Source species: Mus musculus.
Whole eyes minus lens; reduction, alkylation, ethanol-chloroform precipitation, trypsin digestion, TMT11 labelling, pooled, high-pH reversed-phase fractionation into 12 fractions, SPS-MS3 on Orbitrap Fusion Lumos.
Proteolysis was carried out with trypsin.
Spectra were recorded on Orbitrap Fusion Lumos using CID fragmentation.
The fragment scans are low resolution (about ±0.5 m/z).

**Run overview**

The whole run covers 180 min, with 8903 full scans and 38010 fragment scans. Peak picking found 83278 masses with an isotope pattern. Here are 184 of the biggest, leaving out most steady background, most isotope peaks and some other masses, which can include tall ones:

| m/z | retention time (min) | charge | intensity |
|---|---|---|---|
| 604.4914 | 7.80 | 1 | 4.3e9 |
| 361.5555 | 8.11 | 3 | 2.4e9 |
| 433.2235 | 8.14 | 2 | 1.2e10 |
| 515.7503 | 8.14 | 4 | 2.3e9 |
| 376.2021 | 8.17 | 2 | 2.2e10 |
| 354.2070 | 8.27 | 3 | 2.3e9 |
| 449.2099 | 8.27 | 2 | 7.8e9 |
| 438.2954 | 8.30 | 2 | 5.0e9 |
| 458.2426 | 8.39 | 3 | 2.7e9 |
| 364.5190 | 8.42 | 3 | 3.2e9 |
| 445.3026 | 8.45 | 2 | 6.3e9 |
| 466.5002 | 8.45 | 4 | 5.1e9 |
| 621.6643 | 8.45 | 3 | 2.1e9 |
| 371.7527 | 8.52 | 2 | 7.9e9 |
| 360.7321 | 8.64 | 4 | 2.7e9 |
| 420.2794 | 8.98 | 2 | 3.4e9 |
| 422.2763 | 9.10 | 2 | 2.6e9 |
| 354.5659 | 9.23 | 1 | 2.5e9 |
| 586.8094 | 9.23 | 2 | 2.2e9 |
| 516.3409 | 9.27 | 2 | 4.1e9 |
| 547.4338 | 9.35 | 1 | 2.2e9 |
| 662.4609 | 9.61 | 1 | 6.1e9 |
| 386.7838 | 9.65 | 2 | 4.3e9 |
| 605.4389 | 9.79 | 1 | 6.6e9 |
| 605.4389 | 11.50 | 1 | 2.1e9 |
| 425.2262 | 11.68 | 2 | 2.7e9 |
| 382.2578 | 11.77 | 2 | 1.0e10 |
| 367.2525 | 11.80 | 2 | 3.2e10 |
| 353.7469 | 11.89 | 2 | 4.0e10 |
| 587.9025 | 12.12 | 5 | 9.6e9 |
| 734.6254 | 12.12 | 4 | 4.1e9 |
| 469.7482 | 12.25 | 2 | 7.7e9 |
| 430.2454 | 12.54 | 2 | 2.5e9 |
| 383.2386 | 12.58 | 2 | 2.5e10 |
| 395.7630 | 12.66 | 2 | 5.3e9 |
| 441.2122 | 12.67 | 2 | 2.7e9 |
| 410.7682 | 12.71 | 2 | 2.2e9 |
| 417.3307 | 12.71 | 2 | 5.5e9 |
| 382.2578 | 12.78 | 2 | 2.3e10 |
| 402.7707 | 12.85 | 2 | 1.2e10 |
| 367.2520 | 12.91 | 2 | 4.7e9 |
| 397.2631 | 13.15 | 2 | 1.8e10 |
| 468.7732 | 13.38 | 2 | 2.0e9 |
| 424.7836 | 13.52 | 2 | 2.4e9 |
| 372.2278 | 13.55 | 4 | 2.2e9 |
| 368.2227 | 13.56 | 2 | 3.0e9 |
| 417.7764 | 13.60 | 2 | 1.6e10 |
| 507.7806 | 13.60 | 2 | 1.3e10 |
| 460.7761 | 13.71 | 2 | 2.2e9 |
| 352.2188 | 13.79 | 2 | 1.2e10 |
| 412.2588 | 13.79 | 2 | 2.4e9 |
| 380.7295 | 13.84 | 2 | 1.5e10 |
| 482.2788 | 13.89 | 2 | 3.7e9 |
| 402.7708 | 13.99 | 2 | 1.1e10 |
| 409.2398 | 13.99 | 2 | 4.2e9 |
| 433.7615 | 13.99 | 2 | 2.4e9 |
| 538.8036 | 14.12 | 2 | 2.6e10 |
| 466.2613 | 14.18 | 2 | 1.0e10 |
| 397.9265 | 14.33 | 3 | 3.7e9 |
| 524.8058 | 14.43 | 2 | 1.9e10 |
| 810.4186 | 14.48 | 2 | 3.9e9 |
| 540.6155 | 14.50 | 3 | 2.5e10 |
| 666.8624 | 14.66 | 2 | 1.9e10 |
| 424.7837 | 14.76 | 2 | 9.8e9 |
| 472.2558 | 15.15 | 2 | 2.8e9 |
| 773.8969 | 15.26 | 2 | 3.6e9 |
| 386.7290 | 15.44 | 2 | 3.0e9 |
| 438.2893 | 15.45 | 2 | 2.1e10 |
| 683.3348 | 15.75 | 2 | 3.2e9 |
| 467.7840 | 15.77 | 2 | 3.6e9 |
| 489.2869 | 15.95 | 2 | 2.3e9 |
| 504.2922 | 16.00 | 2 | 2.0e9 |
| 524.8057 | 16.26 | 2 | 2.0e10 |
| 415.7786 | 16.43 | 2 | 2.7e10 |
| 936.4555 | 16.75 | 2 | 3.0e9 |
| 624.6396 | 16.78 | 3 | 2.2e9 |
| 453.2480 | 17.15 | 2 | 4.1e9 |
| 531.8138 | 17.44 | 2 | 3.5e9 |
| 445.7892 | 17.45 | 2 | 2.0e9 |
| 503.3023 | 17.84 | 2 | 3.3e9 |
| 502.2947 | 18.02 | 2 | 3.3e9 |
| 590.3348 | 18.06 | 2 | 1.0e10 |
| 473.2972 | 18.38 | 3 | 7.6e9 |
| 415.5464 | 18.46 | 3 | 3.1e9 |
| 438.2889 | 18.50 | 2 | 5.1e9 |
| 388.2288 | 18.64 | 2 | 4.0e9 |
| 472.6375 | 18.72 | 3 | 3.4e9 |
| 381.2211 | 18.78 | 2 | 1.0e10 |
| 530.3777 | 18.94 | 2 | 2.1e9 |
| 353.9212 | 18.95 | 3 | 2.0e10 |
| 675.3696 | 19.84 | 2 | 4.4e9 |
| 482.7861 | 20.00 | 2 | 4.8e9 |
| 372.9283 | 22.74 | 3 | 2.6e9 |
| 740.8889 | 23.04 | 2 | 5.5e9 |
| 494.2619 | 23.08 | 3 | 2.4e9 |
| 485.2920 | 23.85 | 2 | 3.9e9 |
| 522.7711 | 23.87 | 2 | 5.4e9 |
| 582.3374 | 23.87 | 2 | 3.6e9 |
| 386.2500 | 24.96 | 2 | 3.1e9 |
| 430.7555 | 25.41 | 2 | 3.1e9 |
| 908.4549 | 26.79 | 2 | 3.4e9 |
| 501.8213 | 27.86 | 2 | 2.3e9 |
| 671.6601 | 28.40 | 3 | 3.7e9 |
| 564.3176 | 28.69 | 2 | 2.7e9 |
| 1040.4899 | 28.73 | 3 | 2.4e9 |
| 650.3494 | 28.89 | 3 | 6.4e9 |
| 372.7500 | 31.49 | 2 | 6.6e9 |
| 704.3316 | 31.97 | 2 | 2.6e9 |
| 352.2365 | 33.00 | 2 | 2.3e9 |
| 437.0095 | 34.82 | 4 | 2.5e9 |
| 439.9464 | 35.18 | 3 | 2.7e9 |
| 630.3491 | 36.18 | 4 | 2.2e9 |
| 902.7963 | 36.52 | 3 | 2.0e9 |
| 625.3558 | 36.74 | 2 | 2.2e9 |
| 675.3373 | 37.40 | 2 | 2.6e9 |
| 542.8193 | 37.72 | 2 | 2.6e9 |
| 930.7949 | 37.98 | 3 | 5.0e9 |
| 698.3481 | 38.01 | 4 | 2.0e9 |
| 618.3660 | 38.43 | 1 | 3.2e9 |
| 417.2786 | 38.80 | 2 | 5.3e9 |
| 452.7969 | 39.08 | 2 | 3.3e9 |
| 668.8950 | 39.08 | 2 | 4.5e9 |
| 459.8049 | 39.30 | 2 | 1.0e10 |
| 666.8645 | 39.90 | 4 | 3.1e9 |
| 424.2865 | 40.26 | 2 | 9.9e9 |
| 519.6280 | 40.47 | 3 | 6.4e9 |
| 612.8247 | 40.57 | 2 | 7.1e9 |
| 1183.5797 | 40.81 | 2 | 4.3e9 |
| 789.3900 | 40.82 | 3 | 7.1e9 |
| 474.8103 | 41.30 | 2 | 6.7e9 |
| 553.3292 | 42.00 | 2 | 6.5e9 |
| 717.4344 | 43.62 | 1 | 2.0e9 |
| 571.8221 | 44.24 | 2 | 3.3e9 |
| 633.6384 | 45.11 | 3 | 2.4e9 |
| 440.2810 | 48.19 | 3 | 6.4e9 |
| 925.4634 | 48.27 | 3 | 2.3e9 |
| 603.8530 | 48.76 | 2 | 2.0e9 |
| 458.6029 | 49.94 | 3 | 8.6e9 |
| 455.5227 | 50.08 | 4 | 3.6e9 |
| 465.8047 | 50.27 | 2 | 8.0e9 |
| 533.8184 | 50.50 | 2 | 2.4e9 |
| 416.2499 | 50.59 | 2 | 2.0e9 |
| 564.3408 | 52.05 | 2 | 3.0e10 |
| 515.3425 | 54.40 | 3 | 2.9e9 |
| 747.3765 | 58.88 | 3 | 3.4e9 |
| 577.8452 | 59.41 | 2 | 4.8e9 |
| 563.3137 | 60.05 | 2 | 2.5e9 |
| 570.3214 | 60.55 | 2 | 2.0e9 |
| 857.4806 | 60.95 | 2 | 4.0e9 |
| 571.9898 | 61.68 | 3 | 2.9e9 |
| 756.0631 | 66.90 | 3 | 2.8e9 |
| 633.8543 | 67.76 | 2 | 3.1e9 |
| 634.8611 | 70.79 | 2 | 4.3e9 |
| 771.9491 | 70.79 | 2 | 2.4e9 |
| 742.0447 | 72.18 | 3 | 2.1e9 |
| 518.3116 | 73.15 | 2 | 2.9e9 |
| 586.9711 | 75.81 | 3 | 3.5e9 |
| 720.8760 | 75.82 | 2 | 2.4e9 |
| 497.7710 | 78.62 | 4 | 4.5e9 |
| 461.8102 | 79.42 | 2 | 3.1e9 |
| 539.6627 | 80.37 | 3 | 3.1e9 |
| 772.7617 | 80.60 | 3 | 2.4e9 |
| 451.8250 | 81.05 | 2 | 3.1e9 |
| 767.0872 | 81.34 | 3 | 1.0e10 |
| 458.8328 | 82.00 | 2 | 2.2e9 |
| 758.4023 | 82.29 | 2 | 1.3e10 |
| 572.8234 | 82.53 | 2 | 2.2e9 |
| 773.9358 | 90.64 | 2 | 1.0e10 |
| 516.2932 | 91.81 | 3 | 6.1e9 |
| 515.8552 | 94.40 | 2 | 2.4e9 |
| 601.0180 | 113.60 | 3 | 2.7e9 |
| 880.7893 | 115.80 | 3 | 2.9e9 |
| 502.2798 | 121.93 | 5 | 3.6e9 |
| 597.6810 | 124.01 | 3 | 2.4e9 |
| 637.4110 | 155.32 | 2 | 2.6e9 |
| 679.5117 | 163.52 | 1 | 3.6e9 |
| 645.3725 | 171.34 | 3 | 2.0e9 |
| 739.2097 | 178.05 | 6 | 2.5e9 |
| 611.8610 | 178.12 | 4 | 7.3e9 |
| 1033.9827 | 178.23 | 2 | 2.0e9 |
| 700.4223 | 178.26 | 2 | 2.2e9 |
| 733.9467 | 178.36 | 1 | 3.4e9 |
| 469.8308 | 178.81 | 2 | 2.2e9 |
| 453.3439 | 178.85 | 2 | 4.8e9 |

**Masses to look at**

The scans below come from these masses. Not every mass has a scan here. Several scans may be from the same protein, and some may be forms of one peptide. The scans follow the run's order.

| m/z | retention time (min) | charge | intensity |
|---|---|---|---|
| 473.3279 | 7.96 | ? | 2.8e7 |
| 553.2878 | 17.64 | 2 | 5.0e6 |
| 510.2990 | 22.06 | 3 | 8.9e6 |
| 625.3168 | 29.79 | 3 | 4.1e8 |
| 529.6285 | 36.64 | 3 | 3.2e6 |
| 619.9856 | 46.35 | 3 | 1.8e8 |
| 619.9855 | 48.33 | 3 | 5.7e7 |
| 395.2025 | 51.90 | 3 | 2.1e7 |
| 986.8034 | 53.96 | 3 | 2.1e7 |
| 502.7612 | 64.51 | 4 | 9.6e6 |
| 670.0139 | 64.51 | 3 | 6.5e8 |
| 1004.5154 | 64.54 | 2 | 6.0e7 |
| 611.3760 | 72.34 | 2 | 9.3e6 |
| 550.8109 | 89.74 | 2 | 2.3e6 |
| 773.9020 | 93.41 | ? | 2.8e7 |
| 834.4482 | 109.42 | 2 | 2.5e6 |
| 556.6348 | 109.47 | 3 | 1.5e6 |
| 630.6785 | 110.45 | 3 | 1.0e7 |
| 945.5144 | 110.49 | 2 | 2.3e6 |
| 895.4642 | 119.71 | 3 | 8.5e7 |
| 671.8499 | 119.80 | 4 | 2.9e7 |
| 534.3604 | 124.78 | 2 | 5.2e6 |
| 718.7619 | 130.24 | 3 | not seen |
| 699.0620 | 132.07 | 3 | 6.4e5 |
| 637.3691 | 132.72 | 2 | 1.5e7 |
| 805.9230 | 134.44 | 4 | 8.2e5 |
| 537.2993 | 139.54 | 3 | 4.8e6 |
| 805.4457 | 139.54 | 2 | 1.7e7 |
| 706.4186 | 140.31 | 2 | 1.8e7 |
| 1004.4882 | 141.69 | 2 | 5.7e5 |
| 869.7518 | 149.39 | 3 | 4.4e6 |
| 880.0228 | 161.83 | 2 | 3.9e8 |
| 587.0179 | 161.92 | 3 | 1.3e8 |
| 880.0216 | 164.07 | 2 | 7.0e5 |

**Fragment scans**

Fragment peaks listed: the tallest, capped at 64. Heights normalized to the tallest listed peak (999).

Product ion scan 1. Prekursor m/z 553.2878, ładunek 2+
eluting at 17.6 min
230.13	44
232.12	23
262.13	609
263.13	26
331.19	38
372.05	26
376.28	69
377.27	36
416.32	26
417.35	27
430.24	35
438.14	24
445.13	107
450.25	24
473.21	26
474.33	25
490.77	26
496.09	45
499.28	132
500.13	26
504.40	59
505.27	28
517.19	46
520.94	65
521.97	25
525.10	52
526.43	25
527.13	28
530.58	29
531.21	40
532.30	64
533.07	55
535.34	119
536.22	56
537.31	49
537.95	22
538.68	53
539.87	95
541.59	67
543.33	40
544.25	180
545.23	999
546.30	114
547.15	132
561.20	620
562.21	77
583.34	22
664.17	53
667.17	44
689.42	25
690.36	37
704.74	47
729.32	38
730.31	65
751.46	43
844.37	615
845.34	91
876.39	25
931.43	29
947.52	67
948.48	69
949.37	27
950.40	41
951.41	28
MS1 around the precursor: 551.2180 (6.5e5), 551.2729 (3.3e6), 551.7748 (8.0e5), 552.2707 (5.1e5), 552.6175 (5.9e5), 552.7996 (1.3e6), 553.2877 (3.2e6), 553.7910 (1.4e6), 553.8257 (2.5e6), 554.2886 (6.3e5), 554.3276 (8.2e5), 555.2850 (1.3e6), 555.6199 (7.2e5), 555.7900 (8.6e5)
Candidates:
#1 (+229.16)-TVDPSDSR: 0.99
Marked peaks: 262.13: y2 | 331.19: b1 | 430.24: b2 | 517.19: a3 | 544.25: p-H2O++ | 545.23: b3 | 546.30: b3 isotope | 561.20: y5 | 562.21: y5 isotope | 729.32: b5 | 844.37: b6 | 845.34: b6 isotope | 931.43: b7

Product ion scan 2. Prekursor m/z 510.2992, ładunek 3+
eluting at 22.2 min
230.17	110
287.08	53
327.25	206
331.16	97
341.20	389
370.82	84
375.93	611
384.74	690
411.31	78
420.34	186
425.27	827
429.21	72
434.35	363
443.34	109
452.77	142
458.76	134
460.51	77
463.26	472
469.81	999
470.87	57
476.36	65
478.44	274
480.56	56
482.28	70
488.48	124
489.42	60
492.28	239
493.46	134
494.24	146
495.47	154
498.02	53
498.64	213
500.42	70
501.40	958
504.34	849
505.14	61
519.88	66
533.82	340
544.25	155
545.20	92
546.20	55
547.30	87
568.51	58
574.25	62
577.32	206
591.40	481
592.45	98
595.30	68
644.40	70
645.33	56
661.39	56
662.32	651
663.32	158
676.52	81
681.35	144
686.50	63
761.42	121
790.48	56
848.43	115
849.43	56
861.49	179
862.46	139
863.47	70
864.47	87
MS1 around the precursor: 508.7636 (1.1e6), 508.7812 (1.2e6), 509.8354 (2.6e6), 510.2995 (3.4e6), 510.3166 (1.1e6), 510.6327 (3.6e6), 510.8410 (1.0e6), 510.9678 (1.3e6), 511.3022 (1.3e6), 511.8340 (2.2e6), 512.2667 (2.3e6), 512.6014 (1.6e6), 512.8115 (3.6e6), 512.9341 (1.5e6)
Candidates:
#1 (+229.16)-SQVHSVAQSK(+229.16): 0.99
Marked peaks: 341.20: b4++ | 384.74: b5++ | 434.35: b6++ | 463.26: y2 | 469.81: b7++ | 504.34: p-H2O+++ | 533.82: b8++ | 544.25: b3 | 574.25: y3-NH3 | 577.32: b9++ | 591.40: y3 | 592.45: y3 isotope | 644.40: y4-H2O | 662.32: y4 | 681.35: b4 | 761.42: y5 | 848.43: y6

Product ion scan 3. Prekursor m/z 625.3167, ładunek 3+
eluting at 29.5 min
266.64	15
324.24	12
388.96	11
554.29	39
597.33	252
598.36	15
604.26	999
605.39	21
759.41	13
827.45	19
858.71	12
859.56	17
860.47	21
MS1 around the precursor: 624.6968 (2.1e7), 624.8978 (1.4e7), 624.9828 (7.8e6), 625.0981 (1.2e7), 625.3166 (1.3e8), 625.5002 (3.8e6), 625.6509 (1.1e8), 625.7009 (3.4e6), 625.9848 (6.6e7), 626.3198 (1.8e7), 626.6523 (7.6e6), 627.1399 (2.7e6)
Candidates:
#1 (+229.16)-EM(+15.99)TYQAEEDRK(+229.16): 0.90
Marked peaks: no assignments

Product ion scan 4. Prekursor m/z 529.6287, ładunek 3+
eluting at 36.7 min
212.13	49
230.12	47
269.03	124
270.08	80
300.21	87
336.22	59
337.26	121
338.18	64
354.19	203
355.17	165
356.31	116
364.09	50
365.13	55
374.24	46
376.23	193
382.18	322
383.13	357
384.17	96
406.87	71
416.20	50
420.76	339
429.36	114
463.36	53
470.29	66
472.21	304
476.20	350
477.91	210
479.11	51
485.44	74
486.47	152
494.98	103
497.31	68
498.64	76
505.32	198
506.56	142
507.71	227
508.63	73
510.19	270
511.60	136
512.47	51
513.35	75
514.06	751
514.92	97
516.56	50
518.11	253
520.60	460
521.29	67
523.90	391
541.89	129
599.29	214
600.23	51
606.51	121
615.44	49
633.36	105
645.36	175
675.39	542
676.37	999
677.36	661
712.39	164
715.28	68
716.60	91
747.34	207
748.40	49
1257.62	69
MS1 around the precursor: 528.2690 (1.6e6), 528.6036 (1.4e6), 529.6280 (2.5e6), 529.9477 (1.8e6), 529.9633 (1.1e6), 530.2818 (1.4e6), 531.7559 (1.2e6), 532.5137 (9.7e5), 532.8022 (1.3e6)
Candidates:
#1 (+229.16)-MTHLQNQEK(+229.16): 0.98
Marked peaks: 300.21: b3++ | 374.24: y4++ | 376.23: y1 | 420.76: b5++ | 429.36: y5-H2O++ | 477.91: b6++ | 494.98: y6++ | 505.32: y2 | 523.90: p-H2O+++ | 541.89: b7++ | 599.29: b3 | 600.23: b3 isotope | 606.51: b8++ | 615.44: y3-H2O | 633.36: y3 | 712.39: b4 | 747.34: y4 | 748.40: y4 isotope

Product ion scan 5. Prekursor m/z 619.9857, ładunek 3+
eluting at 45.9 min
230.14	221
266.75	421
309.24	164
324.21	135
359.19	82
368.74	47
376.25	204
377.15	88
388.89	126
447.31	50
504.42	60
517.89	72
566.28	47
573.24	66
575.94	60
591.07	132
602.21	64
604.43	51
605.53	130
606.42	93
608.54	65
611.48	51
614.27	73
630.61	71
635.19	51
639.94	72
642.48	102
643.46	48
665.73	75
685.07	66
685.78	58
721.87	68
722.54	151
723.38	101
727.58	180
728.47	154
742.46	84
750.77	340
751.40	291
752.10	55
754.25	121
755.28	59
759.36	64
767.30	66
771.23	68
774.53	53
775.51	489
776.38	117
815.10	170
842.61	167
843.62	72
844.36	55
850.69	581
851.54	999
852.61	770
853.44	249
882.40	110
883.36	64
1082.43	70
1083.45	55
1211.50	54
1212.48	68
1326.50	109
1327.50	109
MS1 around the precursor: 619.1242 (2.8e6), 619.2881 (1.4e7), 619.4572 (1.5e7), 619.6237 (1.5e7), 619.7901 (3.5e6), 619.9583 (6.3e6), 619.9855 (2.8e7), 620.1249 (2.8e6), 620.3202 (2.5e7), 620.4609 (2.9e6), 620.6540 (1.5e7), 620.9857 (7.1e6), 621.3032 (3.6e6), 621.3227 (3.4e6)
Candidates:
#1 (+229.16)-EMTYQAEEDRK(+229.16): 0.99
Marked peaks: 266.75: y2++ | 324.21: y3++ | 359.19: b1 | 376.25: y1 | 388.89: y4++ | 573.24: b3-H2O | 685.07: y9++ | 750.77: y10++ | 754.25: b4 | 755.28: b4 isotope | 759.36: y4-NH3 | 776.38: y4 | 882.40: b5 | 883.36: b5 isotope | 1082.43: b7 | 1083.45: b7 isotope | 1211.50: b8 | 1326.50: b9 | 1327.50: b9 isotope

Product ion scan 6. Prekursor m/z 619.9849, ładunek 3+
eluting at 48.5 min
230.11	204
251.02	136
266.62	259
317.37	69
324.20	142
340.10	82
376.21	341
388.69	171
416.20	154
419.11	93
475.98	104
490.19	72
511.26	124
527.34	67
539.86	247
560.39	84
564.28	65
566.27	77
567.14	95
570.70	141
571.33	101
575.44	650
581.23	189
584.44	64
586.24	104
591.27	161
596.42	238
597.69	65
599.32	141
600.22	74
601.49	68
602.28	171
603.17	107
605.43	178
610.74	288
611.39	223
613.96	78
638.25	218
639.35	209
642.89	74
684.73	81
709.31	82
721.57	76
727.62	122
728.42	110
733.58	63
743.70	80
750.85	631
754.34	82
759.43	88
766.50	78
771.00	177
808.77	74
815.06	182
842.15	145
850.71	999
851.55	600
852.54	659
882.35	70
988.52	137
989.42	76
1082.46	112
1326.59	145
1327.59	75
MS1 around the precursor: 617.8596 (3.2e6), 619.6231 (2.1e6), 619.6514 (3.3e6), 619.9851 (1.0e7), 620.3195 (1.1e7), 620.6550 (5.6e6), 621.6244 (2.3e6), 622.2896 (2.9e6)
The same precursor as scan 5, but 3 min later. Recurring here: that scan's b7, b9, y1, y2++, y3++, y4++, y9++ and y10++.
Candidates:
#1 (+229.16)-EMTYQAEEDRK(+229.16): 0.99
Marked peaks: 266.62: y2++ | 324.20: y3++ | 376.21: y1 | 388.69: y4++ | 490.19: b2 | 591.27: b3 | 613.96: p-H2O+++ | 684.73: y9++ | 750.85: y10++ | 754.34: b4 | 759.43: y4-NH3 | 882.35: b5 | 1082.46: b7 | 1326.59: b9 | 1327.59: b9 isotope

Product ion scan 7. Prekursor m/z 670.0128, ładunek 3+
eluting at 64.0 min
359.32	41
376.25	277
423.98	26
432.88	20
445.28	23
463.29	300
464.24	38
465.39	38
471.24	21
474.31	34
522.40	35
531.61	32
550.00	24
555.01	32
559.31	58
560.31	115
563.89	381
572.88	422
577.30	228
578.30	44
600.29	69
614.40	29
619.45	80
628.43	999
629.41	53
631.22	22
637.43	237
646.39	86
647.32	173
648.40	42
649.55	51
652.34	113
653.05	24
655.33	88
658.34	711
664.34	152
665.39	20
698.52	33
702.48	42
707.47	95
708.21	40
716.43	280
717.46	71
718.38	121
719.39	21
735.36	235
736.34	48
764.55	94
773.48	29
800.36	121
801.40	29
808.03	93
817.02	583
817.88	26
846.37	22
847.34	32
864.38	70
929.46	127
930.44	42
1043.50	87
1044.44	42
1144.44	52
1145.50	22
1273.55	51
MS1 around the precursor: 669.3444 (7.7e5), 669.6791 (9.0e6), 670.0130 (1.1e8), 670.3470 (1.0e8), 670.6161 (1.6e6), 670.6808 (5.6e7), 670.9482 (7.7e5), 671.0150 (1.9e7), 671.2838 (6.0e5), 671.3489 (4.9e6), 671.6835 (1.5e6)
Candidates:
#1 (+229.16)-LQEAEENTEASNSK(+229.16): 0.99
Marked peaks: 376.25: y1 | 445.28: y2-H2O | 463.29: y2 | 464.24: y2 isotope | 471.24: b2 | 522.40: b7++ | 559.31: y3-H2O | 560.31: y3-NH3 | 563.89: b8-H2O++ | 572.88: b8++ | 577.30: y3 | 578.30: y3 isotope | 600.29: b3 | 628.43: b9-H2O++ | 637.43: b9++ | 646.39: y4-H2O | 647.32: y4-NH3 | 648.40: y4-NH3 isotope | 664.34: y4 | 665.39: y4 isotope | 707.47: b11-H2O++ | 716.43: b11++ | 718.38: y5-NH3 | 719.39: y5-NH3 isotope | 735.36: y5 | 736.34: y5 isotope | 764.55: b12-H2O++ | 773.48: b12++ | 800.36: b5 | 801.40: b5 isotope | 808.03: b13-H2O++ | 817.02: b13++ | 846.37: y6-H2O | 864.38: y6 | 929.46: b6 | 930.44: b6 isotope | 1043.50: b7 | 1044.44: b7 isotope | 1144.44: b8 | 1145.50: b8 isotope | 1273.55: b9

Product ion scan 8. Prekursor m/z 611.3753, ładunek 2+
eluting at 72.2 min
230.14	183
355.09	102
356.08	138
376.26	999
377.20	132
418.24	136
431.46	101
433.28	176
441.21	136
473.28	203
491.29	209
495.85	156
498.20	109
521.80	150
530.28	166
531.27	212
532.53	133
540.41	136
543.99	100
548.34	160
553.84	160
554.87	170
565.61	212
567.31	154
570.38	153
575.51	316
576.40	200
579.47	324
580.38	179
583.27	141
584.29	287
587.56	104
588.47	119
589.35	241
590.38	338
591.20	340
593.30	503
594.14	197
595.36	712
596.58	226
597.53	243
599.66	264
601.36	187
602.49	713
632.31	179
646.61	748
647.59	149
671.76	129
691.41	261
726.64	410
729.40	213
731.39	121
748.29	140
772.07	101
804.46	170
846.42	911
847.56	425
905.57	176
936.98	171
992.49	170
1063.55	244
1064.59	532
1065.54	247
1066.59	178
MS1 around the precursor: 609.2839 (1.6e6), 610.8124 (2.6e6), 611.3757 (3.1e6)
Candidates:
#1 (+229.16)-STLTVDK(+229.16): 0.99
Marked peaks: 376.26: y1 | 377.20: y1 isotope | 418.24: b2 | 473.28: y2-H2O | 491.29: y2 | 531.27: b3 | 590.38: y3 | 602.49: p-H2O++ | 632.31: b4 | 691.41: y4 | 731.39: b5 | 804.46: y5 | 846.42: b6 | 847.56: b6 isotope | 905.57: y6

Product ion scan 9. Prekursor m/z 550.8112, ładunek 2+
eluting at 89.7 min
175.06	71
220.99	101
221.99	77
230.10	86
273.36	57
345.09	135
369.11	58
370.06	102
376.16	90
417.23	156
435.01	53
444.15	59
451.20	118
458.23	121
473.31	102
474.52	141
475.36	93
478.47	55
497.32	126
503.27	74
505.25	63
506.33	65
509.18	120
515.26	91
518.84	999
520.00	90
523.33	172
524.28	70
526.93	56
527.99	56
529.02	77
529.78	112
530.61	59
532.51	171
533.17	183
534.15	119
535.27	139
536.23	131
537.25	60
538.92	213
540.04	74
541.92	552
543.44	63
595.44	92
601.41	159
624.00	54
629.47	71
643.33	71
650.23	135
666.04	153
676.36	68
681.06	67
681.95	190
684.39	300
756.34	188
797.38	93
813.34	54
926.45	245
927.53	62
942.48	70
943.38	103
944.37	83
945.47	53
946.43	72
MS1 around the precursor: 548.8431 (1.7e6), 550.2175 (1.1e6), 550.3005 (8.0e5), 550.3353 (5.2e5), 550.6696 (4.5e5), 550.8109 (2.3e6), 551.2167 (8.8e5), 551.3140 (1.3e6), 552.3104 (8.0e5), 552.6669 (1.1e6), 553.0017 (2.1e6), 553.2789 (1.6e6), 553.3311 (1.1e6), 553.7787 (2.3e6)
Candidates:
#1 (+229.16)-DLPELER: 0.98
Marked peaks: 175.06: y1 | 345.09: b1 | 417.23: y3 | 458.23: b2 | 541.92: p-H2O++ | 643.33: y5 | 684.39: b4 | 756.34: y6 | 797.38: b5 | 926.45: b6 | 927.53: b6 isotope

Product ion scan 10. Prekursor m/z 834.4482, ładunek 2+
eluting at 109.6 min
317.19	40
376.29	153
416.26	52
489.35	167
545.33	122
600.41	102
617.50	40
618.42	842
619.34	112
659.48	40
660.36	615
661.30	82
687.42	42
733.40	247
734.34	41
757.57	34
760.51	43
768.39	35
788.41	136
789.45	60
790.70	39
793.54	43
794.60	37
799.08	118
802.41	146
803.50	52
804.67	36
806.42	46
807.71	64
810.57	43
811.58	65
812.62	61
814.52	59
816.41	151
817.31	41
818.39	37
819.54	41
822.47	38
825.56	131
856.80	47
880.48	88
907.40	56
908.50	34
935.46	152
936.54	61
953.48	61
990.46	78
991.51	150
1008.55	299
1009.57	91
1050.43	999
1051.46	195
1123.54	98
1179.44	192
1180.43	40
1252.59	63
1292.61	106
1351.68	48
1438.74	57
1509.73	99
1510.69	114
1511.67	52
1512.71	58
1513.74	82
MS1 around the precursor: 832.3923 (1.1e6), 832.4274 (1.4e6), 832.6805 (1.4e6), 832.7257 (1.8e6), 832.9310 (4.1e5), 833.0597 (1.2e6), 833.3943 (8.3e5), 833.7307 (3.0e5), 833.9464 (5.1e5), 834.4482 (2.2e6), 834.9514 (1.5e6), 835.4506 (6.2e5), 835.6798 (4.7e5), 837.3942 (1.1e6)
Candidates:
#1 (+229.16)-SVEDQFN(+0.98)EIK(+229.16): 0.99
Marked peaks: 317.19: b1 | 376.29: y1 | 416.26: b2 | 489.35: y2 | 545.33: b3 | 600.41: y3-H2O | 618.42: y3 | 619.34: y3 isotope | 660.36: b4 | 661.30: b4 isotope | 733.40: y4 | 734.34: y4 isotope | 788.41: b5 | 789.45: b5 isotope | 825.56: p-H2O++ | 880.48: y5 | 907.40: a6 | 935.46: b6 | 936.54: b6 isotope | 990.46: y6-H2O | 991.51: y6-NH3 | 1008.55: y6 | 1009.57: y6 isotope | 1050.43: b7 | 1051.46: b7 isotope | 1123.54: y7 | 1179.44: b8 | 1180.43: b8 isotope | 1252.59: y8 | 1292.61: b9 | 1351.68: y9

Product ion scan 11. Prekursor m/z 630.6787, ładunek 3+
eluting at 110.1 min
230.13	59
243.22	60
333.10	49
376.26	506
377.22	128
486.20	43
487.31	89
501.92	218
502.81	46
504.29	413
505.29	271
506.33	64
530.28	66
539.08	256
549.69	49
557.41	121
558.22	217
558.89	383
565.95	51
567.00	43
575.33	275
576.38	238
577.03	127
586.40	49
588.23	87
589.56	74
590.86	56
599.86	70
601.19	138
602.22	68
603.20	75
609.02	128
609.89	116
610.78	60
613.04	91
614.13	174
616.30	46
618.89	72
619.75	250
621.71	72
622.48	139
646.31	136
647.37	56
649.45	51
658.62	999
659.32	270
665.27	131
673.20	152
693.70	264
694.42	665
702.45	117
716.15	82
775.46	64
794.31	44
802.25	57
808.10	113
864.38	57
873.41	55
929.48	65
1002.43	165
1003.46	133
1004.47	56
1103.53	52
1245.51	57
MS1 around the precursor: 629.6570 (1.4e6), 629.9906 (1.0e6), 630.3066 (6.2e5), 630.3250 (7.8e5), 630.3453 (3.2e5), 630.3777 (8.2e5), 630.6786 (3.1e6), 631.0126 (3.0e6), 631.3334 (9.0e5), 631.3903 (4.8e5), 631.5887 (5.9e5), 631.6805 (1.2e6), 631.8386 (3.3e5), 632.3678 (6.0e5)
Candidates:
#1 (+229.16)-LDESQAELEAAQK(+229.16): 0.99
Marked peaks: 376.26: y1 | 377.22: y1 isotope | 486.20: y2-H2O | 487.31: y2-NH3 | 501.92: b7++ | 504.29: y2 | 557.41: y3-H2O | 558.22: b8++ or y3-NH3 | 575.33: y3 | 599.86: y9-H2O++ | 609.02: y9++ | 646.31: y4 or a4 | 649.45: b10-H2O++ | 658.62: b10++ | 693.70: b11++ | 775.46: y5 | 802.25: b5 | 873.41: b6 | 1002.43: b7 | 1003.46: b7 isotope

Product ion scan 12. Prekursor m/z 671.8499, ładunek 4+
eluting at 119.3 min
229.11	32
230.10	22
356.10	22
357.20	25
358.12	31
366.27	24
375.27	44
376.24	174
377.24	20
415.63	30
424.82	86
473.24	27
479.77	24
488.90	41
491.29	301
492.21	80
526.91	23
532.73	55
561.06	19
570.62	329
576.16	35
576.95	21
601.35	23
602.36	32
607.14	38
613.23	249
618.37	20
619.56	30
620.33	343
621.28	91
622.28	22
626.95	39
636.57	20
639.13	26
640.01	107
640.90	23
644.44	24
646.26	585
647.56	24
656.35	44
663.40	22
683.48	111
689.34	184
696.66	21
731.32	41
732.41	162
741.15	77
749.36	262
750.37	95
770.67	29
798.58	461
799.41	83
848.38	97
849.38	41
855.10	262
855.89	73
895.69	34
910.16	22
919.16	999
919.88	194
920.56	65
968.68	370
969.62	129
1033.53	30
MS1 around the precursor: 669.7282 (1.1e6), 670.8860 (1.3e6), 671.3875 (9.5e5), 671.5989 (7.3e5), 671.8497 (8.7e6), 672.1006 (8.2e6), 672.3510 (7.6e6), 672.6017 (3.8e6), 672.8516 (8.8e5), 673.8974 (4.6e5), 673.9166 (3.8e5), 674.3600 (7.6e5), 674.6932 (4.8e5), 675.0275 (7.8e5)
Candidates:
#1 (+229.16)-SLQEAHQQTLDDLQVEEDK(+229.16): 0.99
Marked peaks: 376.24: y1 | 377.24: y1 isotope | 424.82: y5++ | 473.24: y2-H2O | 491.29: y2 | 492.21: y2 isotope | 602.36: y3-H2O | 620.33: y3 | 621.28: y3 isotope | 626.95: b9++ | 683.48: b10++ | 731.32: y4-H2O | 749.36: y4 | 750.37: y4 isotope | 798.58: b12++ | 848.38: y5 | 849.38: y5 isotope | 855.10: b13++ | 919.16: b14++ | 968.68: b15++

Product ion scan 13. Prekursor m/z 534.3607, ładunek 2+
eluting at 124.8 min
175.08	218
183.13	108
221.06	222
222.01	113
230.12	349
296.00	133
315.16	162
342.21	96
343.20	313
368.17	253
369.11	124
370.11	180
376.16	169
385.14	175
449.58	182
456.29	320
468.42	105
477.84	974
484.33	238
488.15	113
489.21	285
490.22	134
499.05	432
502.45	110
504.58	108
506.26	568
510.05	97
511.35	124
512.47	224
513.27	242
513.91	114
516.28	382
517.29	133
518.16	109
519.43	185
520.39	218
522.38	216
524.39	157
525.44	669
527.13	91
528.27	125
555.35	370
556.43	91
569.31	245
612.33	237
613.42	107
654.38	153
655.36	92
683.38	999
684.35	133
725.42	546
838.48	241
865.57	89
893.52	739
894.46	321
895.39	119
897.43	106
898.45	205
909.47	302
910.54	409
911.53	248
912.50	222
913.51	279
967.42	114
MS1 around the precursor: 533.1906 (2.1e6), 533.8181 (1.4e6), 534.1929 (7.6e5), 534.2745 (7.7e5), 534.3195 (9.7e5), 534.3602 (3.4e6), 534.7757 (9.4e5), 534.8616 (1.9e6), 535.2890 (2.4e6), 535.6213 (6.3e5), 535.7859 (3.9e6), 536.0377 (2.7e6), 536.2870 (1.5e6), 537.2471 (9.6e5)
Candidates:
#1 (+229.16)-LLVQPIR: 0.95
Marked peaks: 175.08: y1 | 315.16: a1 | 343.20: b1 | 368.17: y3-NH3 | 385.14: y3 | 456.29: b2 | 513.27: y4 | 525.44: p-H2O++ | 555.35: b3 | 556.43: b3 isotope | 612.33: y5 | 613.42: y5 isotope | 683.38: b4 | 684.35: b4 isotope | 725.42: y6 | 865.57: a6 | 893.52: b6 | 894.46: b6 isotope

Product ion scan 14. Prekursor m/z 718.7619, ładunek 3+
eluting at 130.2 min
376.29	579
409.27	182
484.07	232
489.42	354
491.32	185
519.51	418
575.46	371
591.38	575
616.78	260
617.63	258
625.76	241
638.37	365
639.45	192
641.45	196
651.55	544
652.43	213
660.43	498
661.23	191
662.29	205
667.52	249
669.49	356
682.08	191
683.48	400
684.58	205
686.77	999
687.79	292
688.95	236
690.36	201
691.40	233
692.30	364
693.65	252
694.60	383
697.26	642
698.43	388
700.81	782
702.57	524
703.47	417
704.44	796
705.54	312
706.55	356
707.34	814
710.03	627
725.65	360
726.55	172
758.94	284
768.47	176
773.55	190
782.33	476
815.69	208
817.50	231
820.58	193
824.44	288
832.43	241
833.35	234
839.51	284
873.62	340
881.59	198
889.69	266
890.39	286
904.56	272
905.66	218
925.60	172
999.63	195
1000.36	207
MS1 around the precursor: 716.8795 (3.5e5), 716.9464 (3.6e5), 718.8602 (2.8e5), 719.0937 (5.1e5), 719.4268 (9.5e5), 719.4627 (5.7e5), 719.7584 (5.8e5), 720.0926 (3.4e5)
Candidates:
#1 (+229.16)-VQLLHSQNTSLINTK(+229.16): 0.98
Marked peaks: 376.29: y1 | 575.46: b8++ | 591.38: y3 | 625.76: b9++ | 669.49: b10++ | 683.48: b4 | 684.58: b4 isotope | 704.44: y4 | 705.54: y4 isotope | 782.33: b12++ | 817.50: y5 | 820.58: b5 | 839.51: b13++ | 890.39: b14++ or b6-NH3 | 904.56: y6

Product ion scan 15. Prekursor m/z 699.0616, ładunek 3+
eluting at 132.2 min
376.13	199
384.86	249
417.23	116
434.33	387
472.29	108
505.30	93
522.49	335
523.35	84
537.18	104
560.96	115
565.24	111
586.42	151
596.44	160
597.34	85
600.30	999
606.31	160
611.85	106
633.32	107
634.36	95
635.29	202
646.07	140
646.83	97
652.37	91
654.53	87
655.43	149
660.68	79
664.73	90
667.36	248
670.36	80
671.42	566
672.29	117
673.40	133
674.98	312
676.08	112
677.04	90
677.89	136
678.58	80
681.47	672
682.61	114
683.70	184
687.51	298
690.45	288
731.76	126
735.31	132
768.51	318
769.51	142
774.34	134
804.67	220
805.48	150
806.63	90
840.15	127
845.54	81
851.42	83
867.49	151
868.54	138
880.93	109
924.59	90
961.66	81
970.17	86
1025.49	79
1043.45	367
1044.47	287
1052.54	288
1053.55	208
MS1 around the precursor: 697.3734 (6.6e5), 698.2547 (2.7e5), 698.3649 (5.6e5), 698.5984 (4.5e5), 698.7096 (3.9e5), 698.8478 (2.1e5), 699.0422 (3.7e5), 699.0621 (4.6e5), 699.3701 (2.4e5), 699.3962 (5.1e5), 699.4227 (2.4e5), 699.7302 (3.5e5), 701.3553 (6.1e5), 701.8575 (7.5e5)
Candidates:
#1 (+229.16)-TVGPIAVGQPTASQAAELR: 0.99
Marked peaks: 417.23: y3 | 434.33: b7++ | 522.49: y10++ | 586.42: y11++ | 670.36: y6-NH3 | 768.51: b6 | 769.51: b6 isotope | 774.34: y7 | 804.67: b15++ or y16++ | 840.15: b16++ | 845.54: y8 | 867.49: b7 | 924.59: b8 | 1025.49: y10-H2O | 1043.45: y10 | 1044.47: y10 isotope | 1052.54: b9 | 1053.55: b9 isotope

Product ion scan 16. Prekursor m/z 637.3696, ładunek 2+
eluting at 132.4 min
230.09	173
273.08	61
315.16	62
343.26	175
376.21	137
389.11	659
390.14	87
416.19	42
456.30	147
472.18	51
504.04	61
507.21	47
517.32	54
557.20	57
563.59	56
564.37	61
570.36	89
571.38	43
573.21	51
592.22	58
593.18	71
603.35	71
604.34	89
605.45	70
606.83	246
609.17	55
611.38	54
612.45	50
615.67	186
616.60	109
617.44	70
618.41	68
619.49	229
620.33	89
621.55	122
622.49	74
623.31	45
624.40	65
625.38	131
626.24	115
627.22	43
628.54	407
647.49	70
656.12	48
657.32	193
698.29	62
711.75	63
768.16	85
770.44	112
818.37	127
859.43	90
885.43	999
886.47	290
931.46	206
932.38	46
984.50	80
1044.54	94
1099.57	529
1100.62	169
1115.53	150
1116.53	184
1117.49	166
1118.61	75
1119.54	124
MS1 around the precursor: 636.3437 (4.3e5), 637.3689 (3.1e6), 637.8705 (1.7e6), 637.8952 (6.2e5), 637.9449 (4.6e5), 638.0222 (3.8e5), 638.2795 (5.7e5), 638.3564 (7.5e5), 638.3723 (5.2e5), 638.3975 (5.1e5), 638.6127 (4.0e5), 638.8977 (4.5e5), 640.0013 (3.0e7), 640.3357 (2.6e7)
Candidates:
#1 (+229.16)-LLNSIDVDR: 0.99
Marked peaks: 273.08: y2-NH3 | 315.16: a1 | 343.26: b1 | 389.11: y3 | 390.14: y3 isotope | 456.30: b2 | 570.36: b3 | 571.38: b3 isotope | 628.54: p-H2O++ | 657.32: b4 | 770.44: b5 | 818.37: y7 | 885.43: b6 | 886.47: b6 isotope | 931.46: y8 | 932.38: y8 isotope | 984.50: b7 | 1099.57: b8 | 1100.62: b8 isotope

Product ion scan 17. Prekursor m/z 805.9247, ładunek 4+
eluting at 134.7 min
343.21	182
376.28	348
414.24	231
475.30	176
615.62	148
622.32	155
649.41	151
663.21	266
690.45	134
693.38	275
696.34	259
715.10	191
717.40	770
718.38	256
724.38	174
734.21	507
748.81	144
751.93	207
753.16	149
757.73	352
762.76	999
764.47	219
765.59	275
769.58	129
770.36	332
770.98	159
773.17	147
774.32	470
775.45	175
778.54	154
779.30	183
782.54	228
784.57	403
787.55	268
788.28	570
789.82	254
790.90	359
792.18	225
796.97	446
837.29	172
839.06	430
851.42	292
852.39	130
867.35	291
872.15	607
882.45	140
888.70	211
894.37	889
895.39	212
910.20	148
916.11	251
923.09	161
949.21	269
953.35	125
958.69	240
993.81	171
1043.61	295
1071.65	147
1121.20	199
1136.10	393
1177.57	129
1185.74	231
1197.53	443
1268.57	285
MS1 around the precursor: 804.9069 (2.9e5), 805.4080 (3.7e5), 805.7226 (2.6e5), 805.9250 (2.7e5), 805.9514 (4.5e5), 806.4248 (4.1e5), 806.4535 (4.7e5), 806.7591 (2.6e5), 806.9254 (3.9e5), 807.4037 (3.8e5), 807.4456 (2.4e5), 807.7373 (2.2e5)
Candidates:
#1 (+229.16)-FRPENQTTESQEPAAAVGGAVSAAM(+15.99)VK(+229.16): 0.99
Marked peaks: 376.28: y1 | 475.30: y2 | 622.32: y3 | 693.38: y4 | 724.38: y14++ | 764.47: y5 | 773.17: y15++ | 774.32: b11++ | 839.06: b12++ | 851.42: y6 | 852.39: y6 isotope | 923.09: b14++ | 958.69: b15++ | 1043.61: b17++ | 1136.10: b20++ | 1185.74: b21++ or b8-H2O

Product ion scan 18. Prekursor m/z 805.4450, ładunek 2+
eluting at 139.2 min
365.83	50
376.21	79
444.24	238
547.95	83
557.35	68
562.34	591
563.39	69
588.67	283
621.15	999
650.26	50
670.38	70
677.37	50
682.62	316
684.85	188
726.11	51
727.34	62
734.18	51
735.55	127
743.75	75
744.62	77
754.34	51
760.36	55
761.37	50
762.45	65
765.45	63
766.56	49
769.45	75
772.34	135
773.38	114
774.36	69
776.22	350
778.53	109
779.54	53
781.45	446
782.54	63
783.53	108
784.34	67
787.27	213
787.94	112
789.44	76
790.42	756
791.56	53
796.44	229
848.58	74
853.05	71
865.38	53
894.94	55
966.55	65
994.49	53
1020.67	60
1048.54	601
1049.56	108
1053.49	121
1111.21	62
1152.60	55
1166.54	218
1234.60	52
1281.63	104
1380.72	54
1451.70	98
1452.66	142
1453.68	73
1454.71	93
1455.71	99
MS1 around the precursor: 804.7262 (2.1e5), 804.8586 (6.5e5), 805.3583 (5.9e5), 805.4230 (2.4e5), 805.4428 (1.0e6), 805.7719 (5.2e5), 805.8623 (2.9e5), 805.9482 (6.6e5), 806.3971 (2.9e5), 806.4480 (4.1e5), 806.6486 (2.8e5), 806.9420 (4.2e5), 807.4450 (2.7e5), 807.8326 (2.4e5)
Candidates:
#1 (+229.16)-VDLSTSTDWK(+229.16): 0.99
Marked peaks: 376.21: y1 | 444.24: b2 | 557.35: b3 | 562.34: y2 | 563.39: y2 isotope | 677.37: y3 | 727.34: b5-H2O | 760.36: y4-H2O | 778.53: y4 | 779.54: y4 isotope | 796.44: p-H2O++ | 865.38: y5 | 966.55: y6 | 1048.54: b8 | 1049.56: b8 isotope | 1053.49: y7 | 1166.54: y8 | 1234.60: b9 | 1281.63: y9

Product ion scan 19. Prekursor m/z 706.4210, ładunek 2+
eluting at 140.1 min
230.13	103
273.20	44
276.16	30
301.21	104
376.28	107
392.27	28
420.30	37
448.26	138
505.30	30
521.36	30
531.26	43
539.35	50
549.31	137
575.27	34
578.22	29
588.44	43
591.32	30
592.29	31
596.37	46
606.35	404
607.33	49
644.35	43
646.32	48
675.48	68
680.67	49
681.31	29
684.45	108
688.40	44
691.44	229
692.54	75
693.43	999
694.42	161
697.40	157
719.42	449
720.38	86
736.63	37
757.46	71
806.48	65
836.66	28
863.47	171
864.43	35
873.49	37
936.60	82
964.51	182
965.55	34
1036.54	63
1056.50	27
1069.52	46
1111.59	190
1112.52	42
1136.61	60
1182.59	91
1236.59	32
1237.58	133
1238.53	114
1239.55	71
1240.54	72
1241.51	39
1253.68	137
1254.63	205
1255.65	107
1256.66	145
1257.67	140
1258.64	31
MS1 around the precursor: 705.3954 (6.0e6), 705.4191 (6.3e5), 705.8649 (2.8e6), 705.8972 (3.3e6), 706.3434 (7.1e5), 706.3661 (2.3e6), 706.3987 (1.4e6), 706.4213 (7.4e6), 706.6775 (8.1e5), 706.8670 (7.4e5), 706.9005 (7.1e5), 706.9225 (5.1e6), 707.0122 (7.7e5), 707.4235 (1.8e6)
Candidates:
#1 (+229.16)-AFTGLPGYK(+229.16): 0.99
Marked peaks: 273.20: a1 | 301.21: b1 | 376.28: y1 | 420.30: a2 | 448.26: b2 | 531.26: b3-H2O | 539.35: y2 | 549.31: b3 | 588.44: b4-H2O | 596.37: y3 | 606.35: b4 | 607.33: b4 isotope | 691.44: a5 | 693.43: y4 | 694.42: y4 isotope | 697.40: p-H2O++ | 719.42: b5 | 720.38: b5 isotope | 806.48: y5 | 863.47: y6 | 864.43: y6 isotope | 873.49: b7 | 964.51: y7 | 965.55: y7 isotope | 1036.54: b8 | 1111.59: y8 | 1112.52: y8 isotope

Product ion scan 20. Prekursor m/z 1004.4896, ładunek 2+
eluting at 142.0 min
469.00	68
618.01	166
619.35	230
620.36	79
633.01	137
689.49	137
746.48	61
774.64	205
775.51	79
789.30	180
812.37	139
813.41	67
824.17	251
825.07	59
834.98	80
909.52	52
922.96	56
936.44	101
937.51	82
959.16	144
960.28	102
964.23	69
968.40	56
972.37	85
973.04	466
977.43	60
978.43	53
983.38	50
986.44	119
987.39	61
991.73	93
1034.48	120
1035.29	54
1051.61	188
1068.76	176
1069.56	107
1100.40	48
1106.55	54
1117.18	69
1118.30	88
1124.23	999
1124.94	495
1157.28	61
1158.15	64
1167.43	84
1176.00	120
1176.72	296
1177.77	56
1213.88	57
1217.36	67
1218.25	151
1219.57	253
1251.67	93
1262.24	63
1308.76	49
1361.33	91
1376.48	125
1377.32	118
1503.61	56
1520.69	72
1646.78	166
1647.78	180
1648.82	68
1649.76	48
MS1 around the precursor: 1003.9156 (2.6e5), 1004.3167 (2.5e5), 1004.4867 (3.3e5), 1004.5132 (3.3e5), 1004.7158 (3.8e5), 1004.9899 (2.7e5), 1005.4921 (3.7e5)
Candidates:
#1 (+229.16)-EEGEDLQSC(+57.02)LIC(+57.02)VAR: 0.90
Marked peaks: 789.30: b5 | 1100.40: b8-NH3 | 1106.55: y9 | 1219.57: y10 | 1520.69: y13 | 1646.78: b12-NH3 | 1647.78: b12-NH3 isotope

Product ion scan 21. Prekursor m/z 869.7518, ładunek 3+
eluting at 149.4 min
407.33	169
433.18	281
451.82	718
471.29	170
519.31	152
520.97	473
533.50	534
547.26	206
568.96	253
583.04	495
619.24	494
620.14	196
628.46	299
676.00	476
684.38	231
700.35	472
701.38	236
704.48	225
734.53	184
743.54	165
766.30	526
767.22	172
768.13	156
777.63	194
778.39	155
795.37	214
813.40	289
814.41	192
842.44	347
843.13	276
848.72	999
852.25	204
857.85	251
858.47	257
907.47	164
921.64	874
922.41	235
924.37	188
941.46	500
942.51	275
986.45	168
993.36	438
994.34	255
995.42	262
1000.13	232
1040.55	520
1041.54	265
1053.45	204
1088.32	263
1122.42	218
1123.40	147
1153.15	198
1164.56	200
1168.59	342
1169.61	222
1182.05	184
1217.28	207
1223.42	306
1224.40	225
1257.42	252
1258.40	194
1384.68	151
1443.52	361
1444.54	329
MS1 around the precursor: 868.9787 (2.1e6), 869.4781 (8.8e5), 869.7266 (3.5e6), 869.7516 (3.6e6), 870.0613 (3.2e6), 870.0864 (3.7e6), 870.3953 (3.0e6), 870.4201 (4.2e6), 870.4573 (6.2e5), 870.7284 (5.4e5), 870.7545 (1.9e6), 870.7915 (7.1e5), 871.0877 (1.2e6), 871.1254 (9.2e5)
Candidates:
#1 (+229.16)-NDLQLQVQSETENLM(+15.99)DAEER: 0.99
Marked peaks: 433.18: y3 | 619.24: y5 | 620.14: y5 isotope | 700.35: b4 | 701.38: b4 isotope | 734.53: b11-H2O++ | 743.54: b11++ | 766.30: y6 | 767.22: y6 isotope | 795.37: b5-H2O | 813.40: b5 | 814.41: b5 isotope | 921.64: b14++ | 941.46: b6 | 942.51: b6 isotope | 993.36: y8 | 994.34: y8 isotope | 995.42: b15++ | 1040.55: b7 | 1041.54: b7 isotope | 1088.32: b17++ | 1122.42: y9 | 1123.40: y9 isotope | 1168.59: b8 | 1169.61: b8 isotope | 1217.28: b19++ | 1223.42: y10 | 1224.40: y10 isotope | 1384.68: b10

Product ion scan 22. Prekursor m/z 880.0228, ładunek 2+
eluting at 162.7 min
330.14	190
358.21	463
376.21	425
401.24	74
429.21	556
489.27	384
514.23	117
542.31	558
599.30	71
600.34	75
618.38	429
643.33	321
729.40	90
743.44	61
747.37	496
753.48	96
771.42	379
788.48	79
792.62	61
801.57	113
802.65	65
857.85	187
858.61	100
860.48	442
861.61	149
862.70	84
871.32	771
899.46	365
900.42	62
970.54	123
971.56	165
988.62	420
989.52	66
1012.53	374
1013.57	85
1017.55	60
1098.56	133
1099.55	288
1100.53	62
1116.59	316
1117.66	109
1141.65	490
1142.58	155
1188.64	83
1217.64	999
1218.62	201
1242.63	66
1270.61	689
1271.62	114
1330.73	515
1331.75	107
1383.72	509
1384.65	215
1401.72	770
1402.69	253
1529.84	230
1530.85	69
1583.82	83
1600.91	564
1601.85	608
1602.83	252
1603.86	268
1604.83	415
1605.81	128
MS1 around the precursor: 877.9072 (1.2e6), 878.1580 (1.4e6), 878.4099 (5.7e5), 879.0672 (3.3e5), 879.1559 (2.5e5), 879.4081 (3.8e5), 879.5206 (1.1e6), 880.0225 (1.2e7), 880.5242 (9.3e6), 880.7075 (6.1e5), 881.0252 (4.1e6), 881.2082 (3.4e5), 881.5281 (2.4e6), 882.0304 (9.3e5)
Candidates:
#1 (+229.16)-QALTQQLEELK(+229.16): 0.99
Marked peaks: 330.14: a1 | 358.21: b1 | 376.21: y1 | 401.24: a2 | 429.21: b2 | 489.27: y2 | 514.23: a3 | 542.31: b3 | 618.38: y3 | 643.33: b4 | 729.40: y4-H2O | 743.44: a5 | 747.37: y4 | 753.48: b5-H2O | 771.42: b5 | 860.48: y5 | 861.61: y5 isotope | 871.32: p-H2O++ | 899.46: b6 | 900.42: b6 isotope | 970.54: y6-H2O | 971.56: y6-NH3 | 988.62: y6 | 989.52: y6 isotope | 1012.53: b7 | 1013.57: b7 isotope | 1098.56: y7-H2O | 1099.55: y7-NH3 | 1100.53: y7-NH3 isotope | 1116.59: y7 | 1117.66: y7 isotope | 1141.65: b8 | 1142.58: b8 isotope | 1217.64: y8 | 1218.62: y8 isotope | 1242.63: a9 | 1270.61: b9 | 1271.62: b9 isotope | 1330.73: y9 | 1331.75: y9 isotope | 1383.72: b10 | 1384.65: b10 isotope | 1401.72: y10 | 1402.69: y10 isotope

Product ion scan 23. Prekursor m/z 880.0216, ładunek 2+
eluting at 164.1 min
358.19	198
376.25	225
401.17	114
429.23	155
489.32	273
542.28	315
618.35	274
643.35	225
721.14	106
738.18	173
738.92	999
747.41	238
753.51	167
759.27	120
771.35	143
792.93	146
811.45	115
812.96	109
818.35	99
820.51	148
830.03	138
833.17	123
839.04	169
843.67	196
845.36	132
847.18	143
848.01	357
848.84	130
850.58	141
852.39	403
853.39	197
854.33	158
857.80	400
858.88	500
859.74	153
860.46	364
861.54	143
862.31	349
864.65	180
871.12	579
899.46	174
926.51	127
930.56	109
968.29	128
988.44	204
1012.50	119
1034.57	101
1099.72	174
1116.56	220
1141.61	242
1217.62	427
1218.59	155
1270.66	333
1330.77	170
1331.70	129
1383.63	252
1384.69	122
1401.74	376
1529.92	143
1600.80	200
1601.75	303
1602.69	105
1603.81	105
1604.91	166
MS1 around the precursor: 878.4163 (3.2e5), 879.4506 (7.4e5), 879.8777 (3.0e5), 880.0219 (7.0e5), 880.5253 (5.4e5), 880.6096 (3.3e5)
The same precursor as scan 22. The peaks in common include that scan's y3, y4, y5, y6, y7, y8, y9 and y10.
Candidates:
#1 (+229.16)-QALTQQLEELK(+229.16): 0.99
Marked peaks: 358.19: b1 | 376.25: y1 | 401.17: a2 | 429.23: b2 | 489.32: y2 | 542.28: b3 | 618.35: y3 | 643.35: b4 | 747.41: y4 | 771.35: b5 | 860.46: y5 | 861.54: y5 isotope | 871.12: p-H2O++ | 899.46: b6 | 988.44: y6 | 1012.50: b7 | 1116.56: y7 | 1141.61: b8 | 1217.62: y8 | 1218.59: y8 isotope | 1270.66: b9 | 1330.77: y9 | 1331.70: y9 isotope | 1383.63: b10 | 1401.74: y10

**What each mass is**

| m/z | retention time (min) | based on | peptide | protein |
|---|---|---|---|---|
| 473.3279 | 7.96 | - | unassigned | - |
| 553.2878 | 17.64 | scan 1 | (+229.16)-TVDPSDSR | Wdr81 |
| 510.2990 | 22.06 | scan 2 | (+229.16)-SQVHSVAQSK(+229.16) | Col6a5 |
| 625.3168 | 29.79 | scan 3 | (+229.16)-EM(+15.99)TYQAEEDRK(+229.16) | Myh13 |
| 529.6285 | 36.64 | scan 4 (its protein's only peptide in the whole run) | (+229.16)-MTHLQNQEK(+229.16) | Pcnt (rests on one peptide) |
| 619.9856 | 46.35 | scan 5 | (+229.16)-EMTYQAEEDRK(+229.16) | Myh13 |
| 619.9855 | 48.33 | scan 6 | (+229.16)-EMTYQAEEDRK(+229.16) | Myh13 |
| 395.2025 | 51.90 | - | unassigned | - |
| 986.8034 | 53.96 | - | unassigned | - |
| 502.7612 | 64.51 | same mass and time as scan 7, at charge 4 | (+229.16)-LQEAEENTEASNSK(+229.16) | Myh13 |
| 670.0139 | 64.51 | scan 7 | (+229.16)-LQEAEENTEASNSK(+229.16) | Myh13 |
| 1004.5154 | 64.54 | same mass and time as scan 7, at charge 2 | (+229.16)-LQEAEENTEASNSK(+229.16) | Myh13 |
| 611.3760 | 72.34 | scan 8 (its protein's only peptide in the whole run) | (+229.16)-STLTVDK(+229.16) | Ighv1-69 (rests on one peptide) |
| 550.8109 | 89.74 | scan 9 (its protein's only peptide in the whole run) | (+229.16)-DLPELER | Plekhs1 (rests on one peptide) |
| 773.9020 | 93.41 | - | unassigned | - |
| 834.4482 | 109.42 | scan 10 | (+229.16)-SVEDQFN(+0.98)EIK(+229.16) | Myh13 |
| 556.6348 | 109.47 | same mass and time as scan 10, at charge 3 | (+229.16)-SVEDQFN(+0.98)EIK(+229.16) | Myh13 |
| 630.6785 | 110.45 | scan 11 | (+229.16)-LDESQAELEAAQK(+229.16) | Myh13 |
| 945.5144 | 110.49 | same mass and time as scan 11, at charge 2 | (+229.16)-LDESQAELEAAQK(+229.16) | Myh13 |
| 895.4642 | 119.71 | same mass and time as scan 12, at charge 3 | (+229.16)-SLQEAHQQTLDDLQVEEDK(+229.16) | Myh13 |
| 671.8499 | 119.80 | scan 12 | (+229.16)-SLQEAHQQTLDDLQVEEDK(+229.16) | Myh13 |
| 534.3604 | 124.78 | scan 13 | (+229.16)-LLVQPIR | Wdr81 |
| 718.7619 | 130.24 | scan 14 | (+229.16)-VQLLHSQNTSLINTK(+229.16) | Myh13 |
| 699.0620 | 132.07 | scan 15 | (+229.16)-TVGPIAVGQPTASQAAELR | Macrod1 |
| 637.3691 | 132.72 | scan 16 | (+229.16)-LLNSIDVDR | Myh13 |
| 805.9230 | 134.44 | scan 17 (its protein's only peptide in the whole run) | (+229.16)-FRPENQTTESQEPAAAVGGAVSAAM(+15.99)VK(+229.16) | Reps2 (rests on one peptide) |
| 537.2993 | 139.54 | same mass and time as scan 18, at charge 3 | (+229.16)-VDLSTSTDWK(+229.16) | Macrod1 |
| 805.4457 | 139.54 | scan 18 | (+229.16)-VDLSTSTDWK(+229.16) | Macrod1 |
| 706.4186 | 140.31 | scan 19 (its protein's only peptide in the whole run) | (+229.16)-AFTGLPGYK(+229.16) | Impg2 (rests on one peptide) |
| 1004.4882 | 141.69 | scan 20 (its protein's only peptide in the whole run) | (+229.16)-EEGEDLQSC(+57.02)LIC(+57.02)VAR | Ncoa2 (rests on one peptide) |
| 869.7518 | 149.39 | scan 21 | (+229.16)-NDLQLQVQSETENLM(+15.99)DAEER | Myh13 |
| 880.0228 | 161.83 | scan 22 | (+229.16)-QALTQQLEELK(+229.16) | Myh13 |
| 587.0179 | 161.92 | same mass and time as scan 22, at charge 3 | (+229.16)-QALTQQLEELK(+229.16) | Myh13 |
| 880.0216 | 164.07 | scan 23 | (+229.16)-QALTQQLEELK(+229.16) | Myh13 |

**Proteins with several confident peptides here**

- Scans 1 and 13: 2 peptides of WD repeat-containing protein 81 (Wdr81, Q5ND34). These scans cover residues 606-612 and 1725-1732 of its 1934 residues.
- Scans 3, 5, 6, 7, 10, 11, 12, 14, 16, 21, 22 and 23: 9 peptides of Myosin, heavy polypeptide 13, skeletal muscle (Myh13, B1AR69). These scans cover residues 749-757, 889-908, 1002-1020, 1255-1264, 1310-1320, 1401-1414, 1464-1476, 1717-1731 and 1853-1863 of its 1938 residues.
- Scans 15 and 18: 2 peptides of ADP-ribose glycohydrolase MACROD1 (Macrod1, Q922B1). These scans cover residues 85-94 and 224-242 of its 323 residues.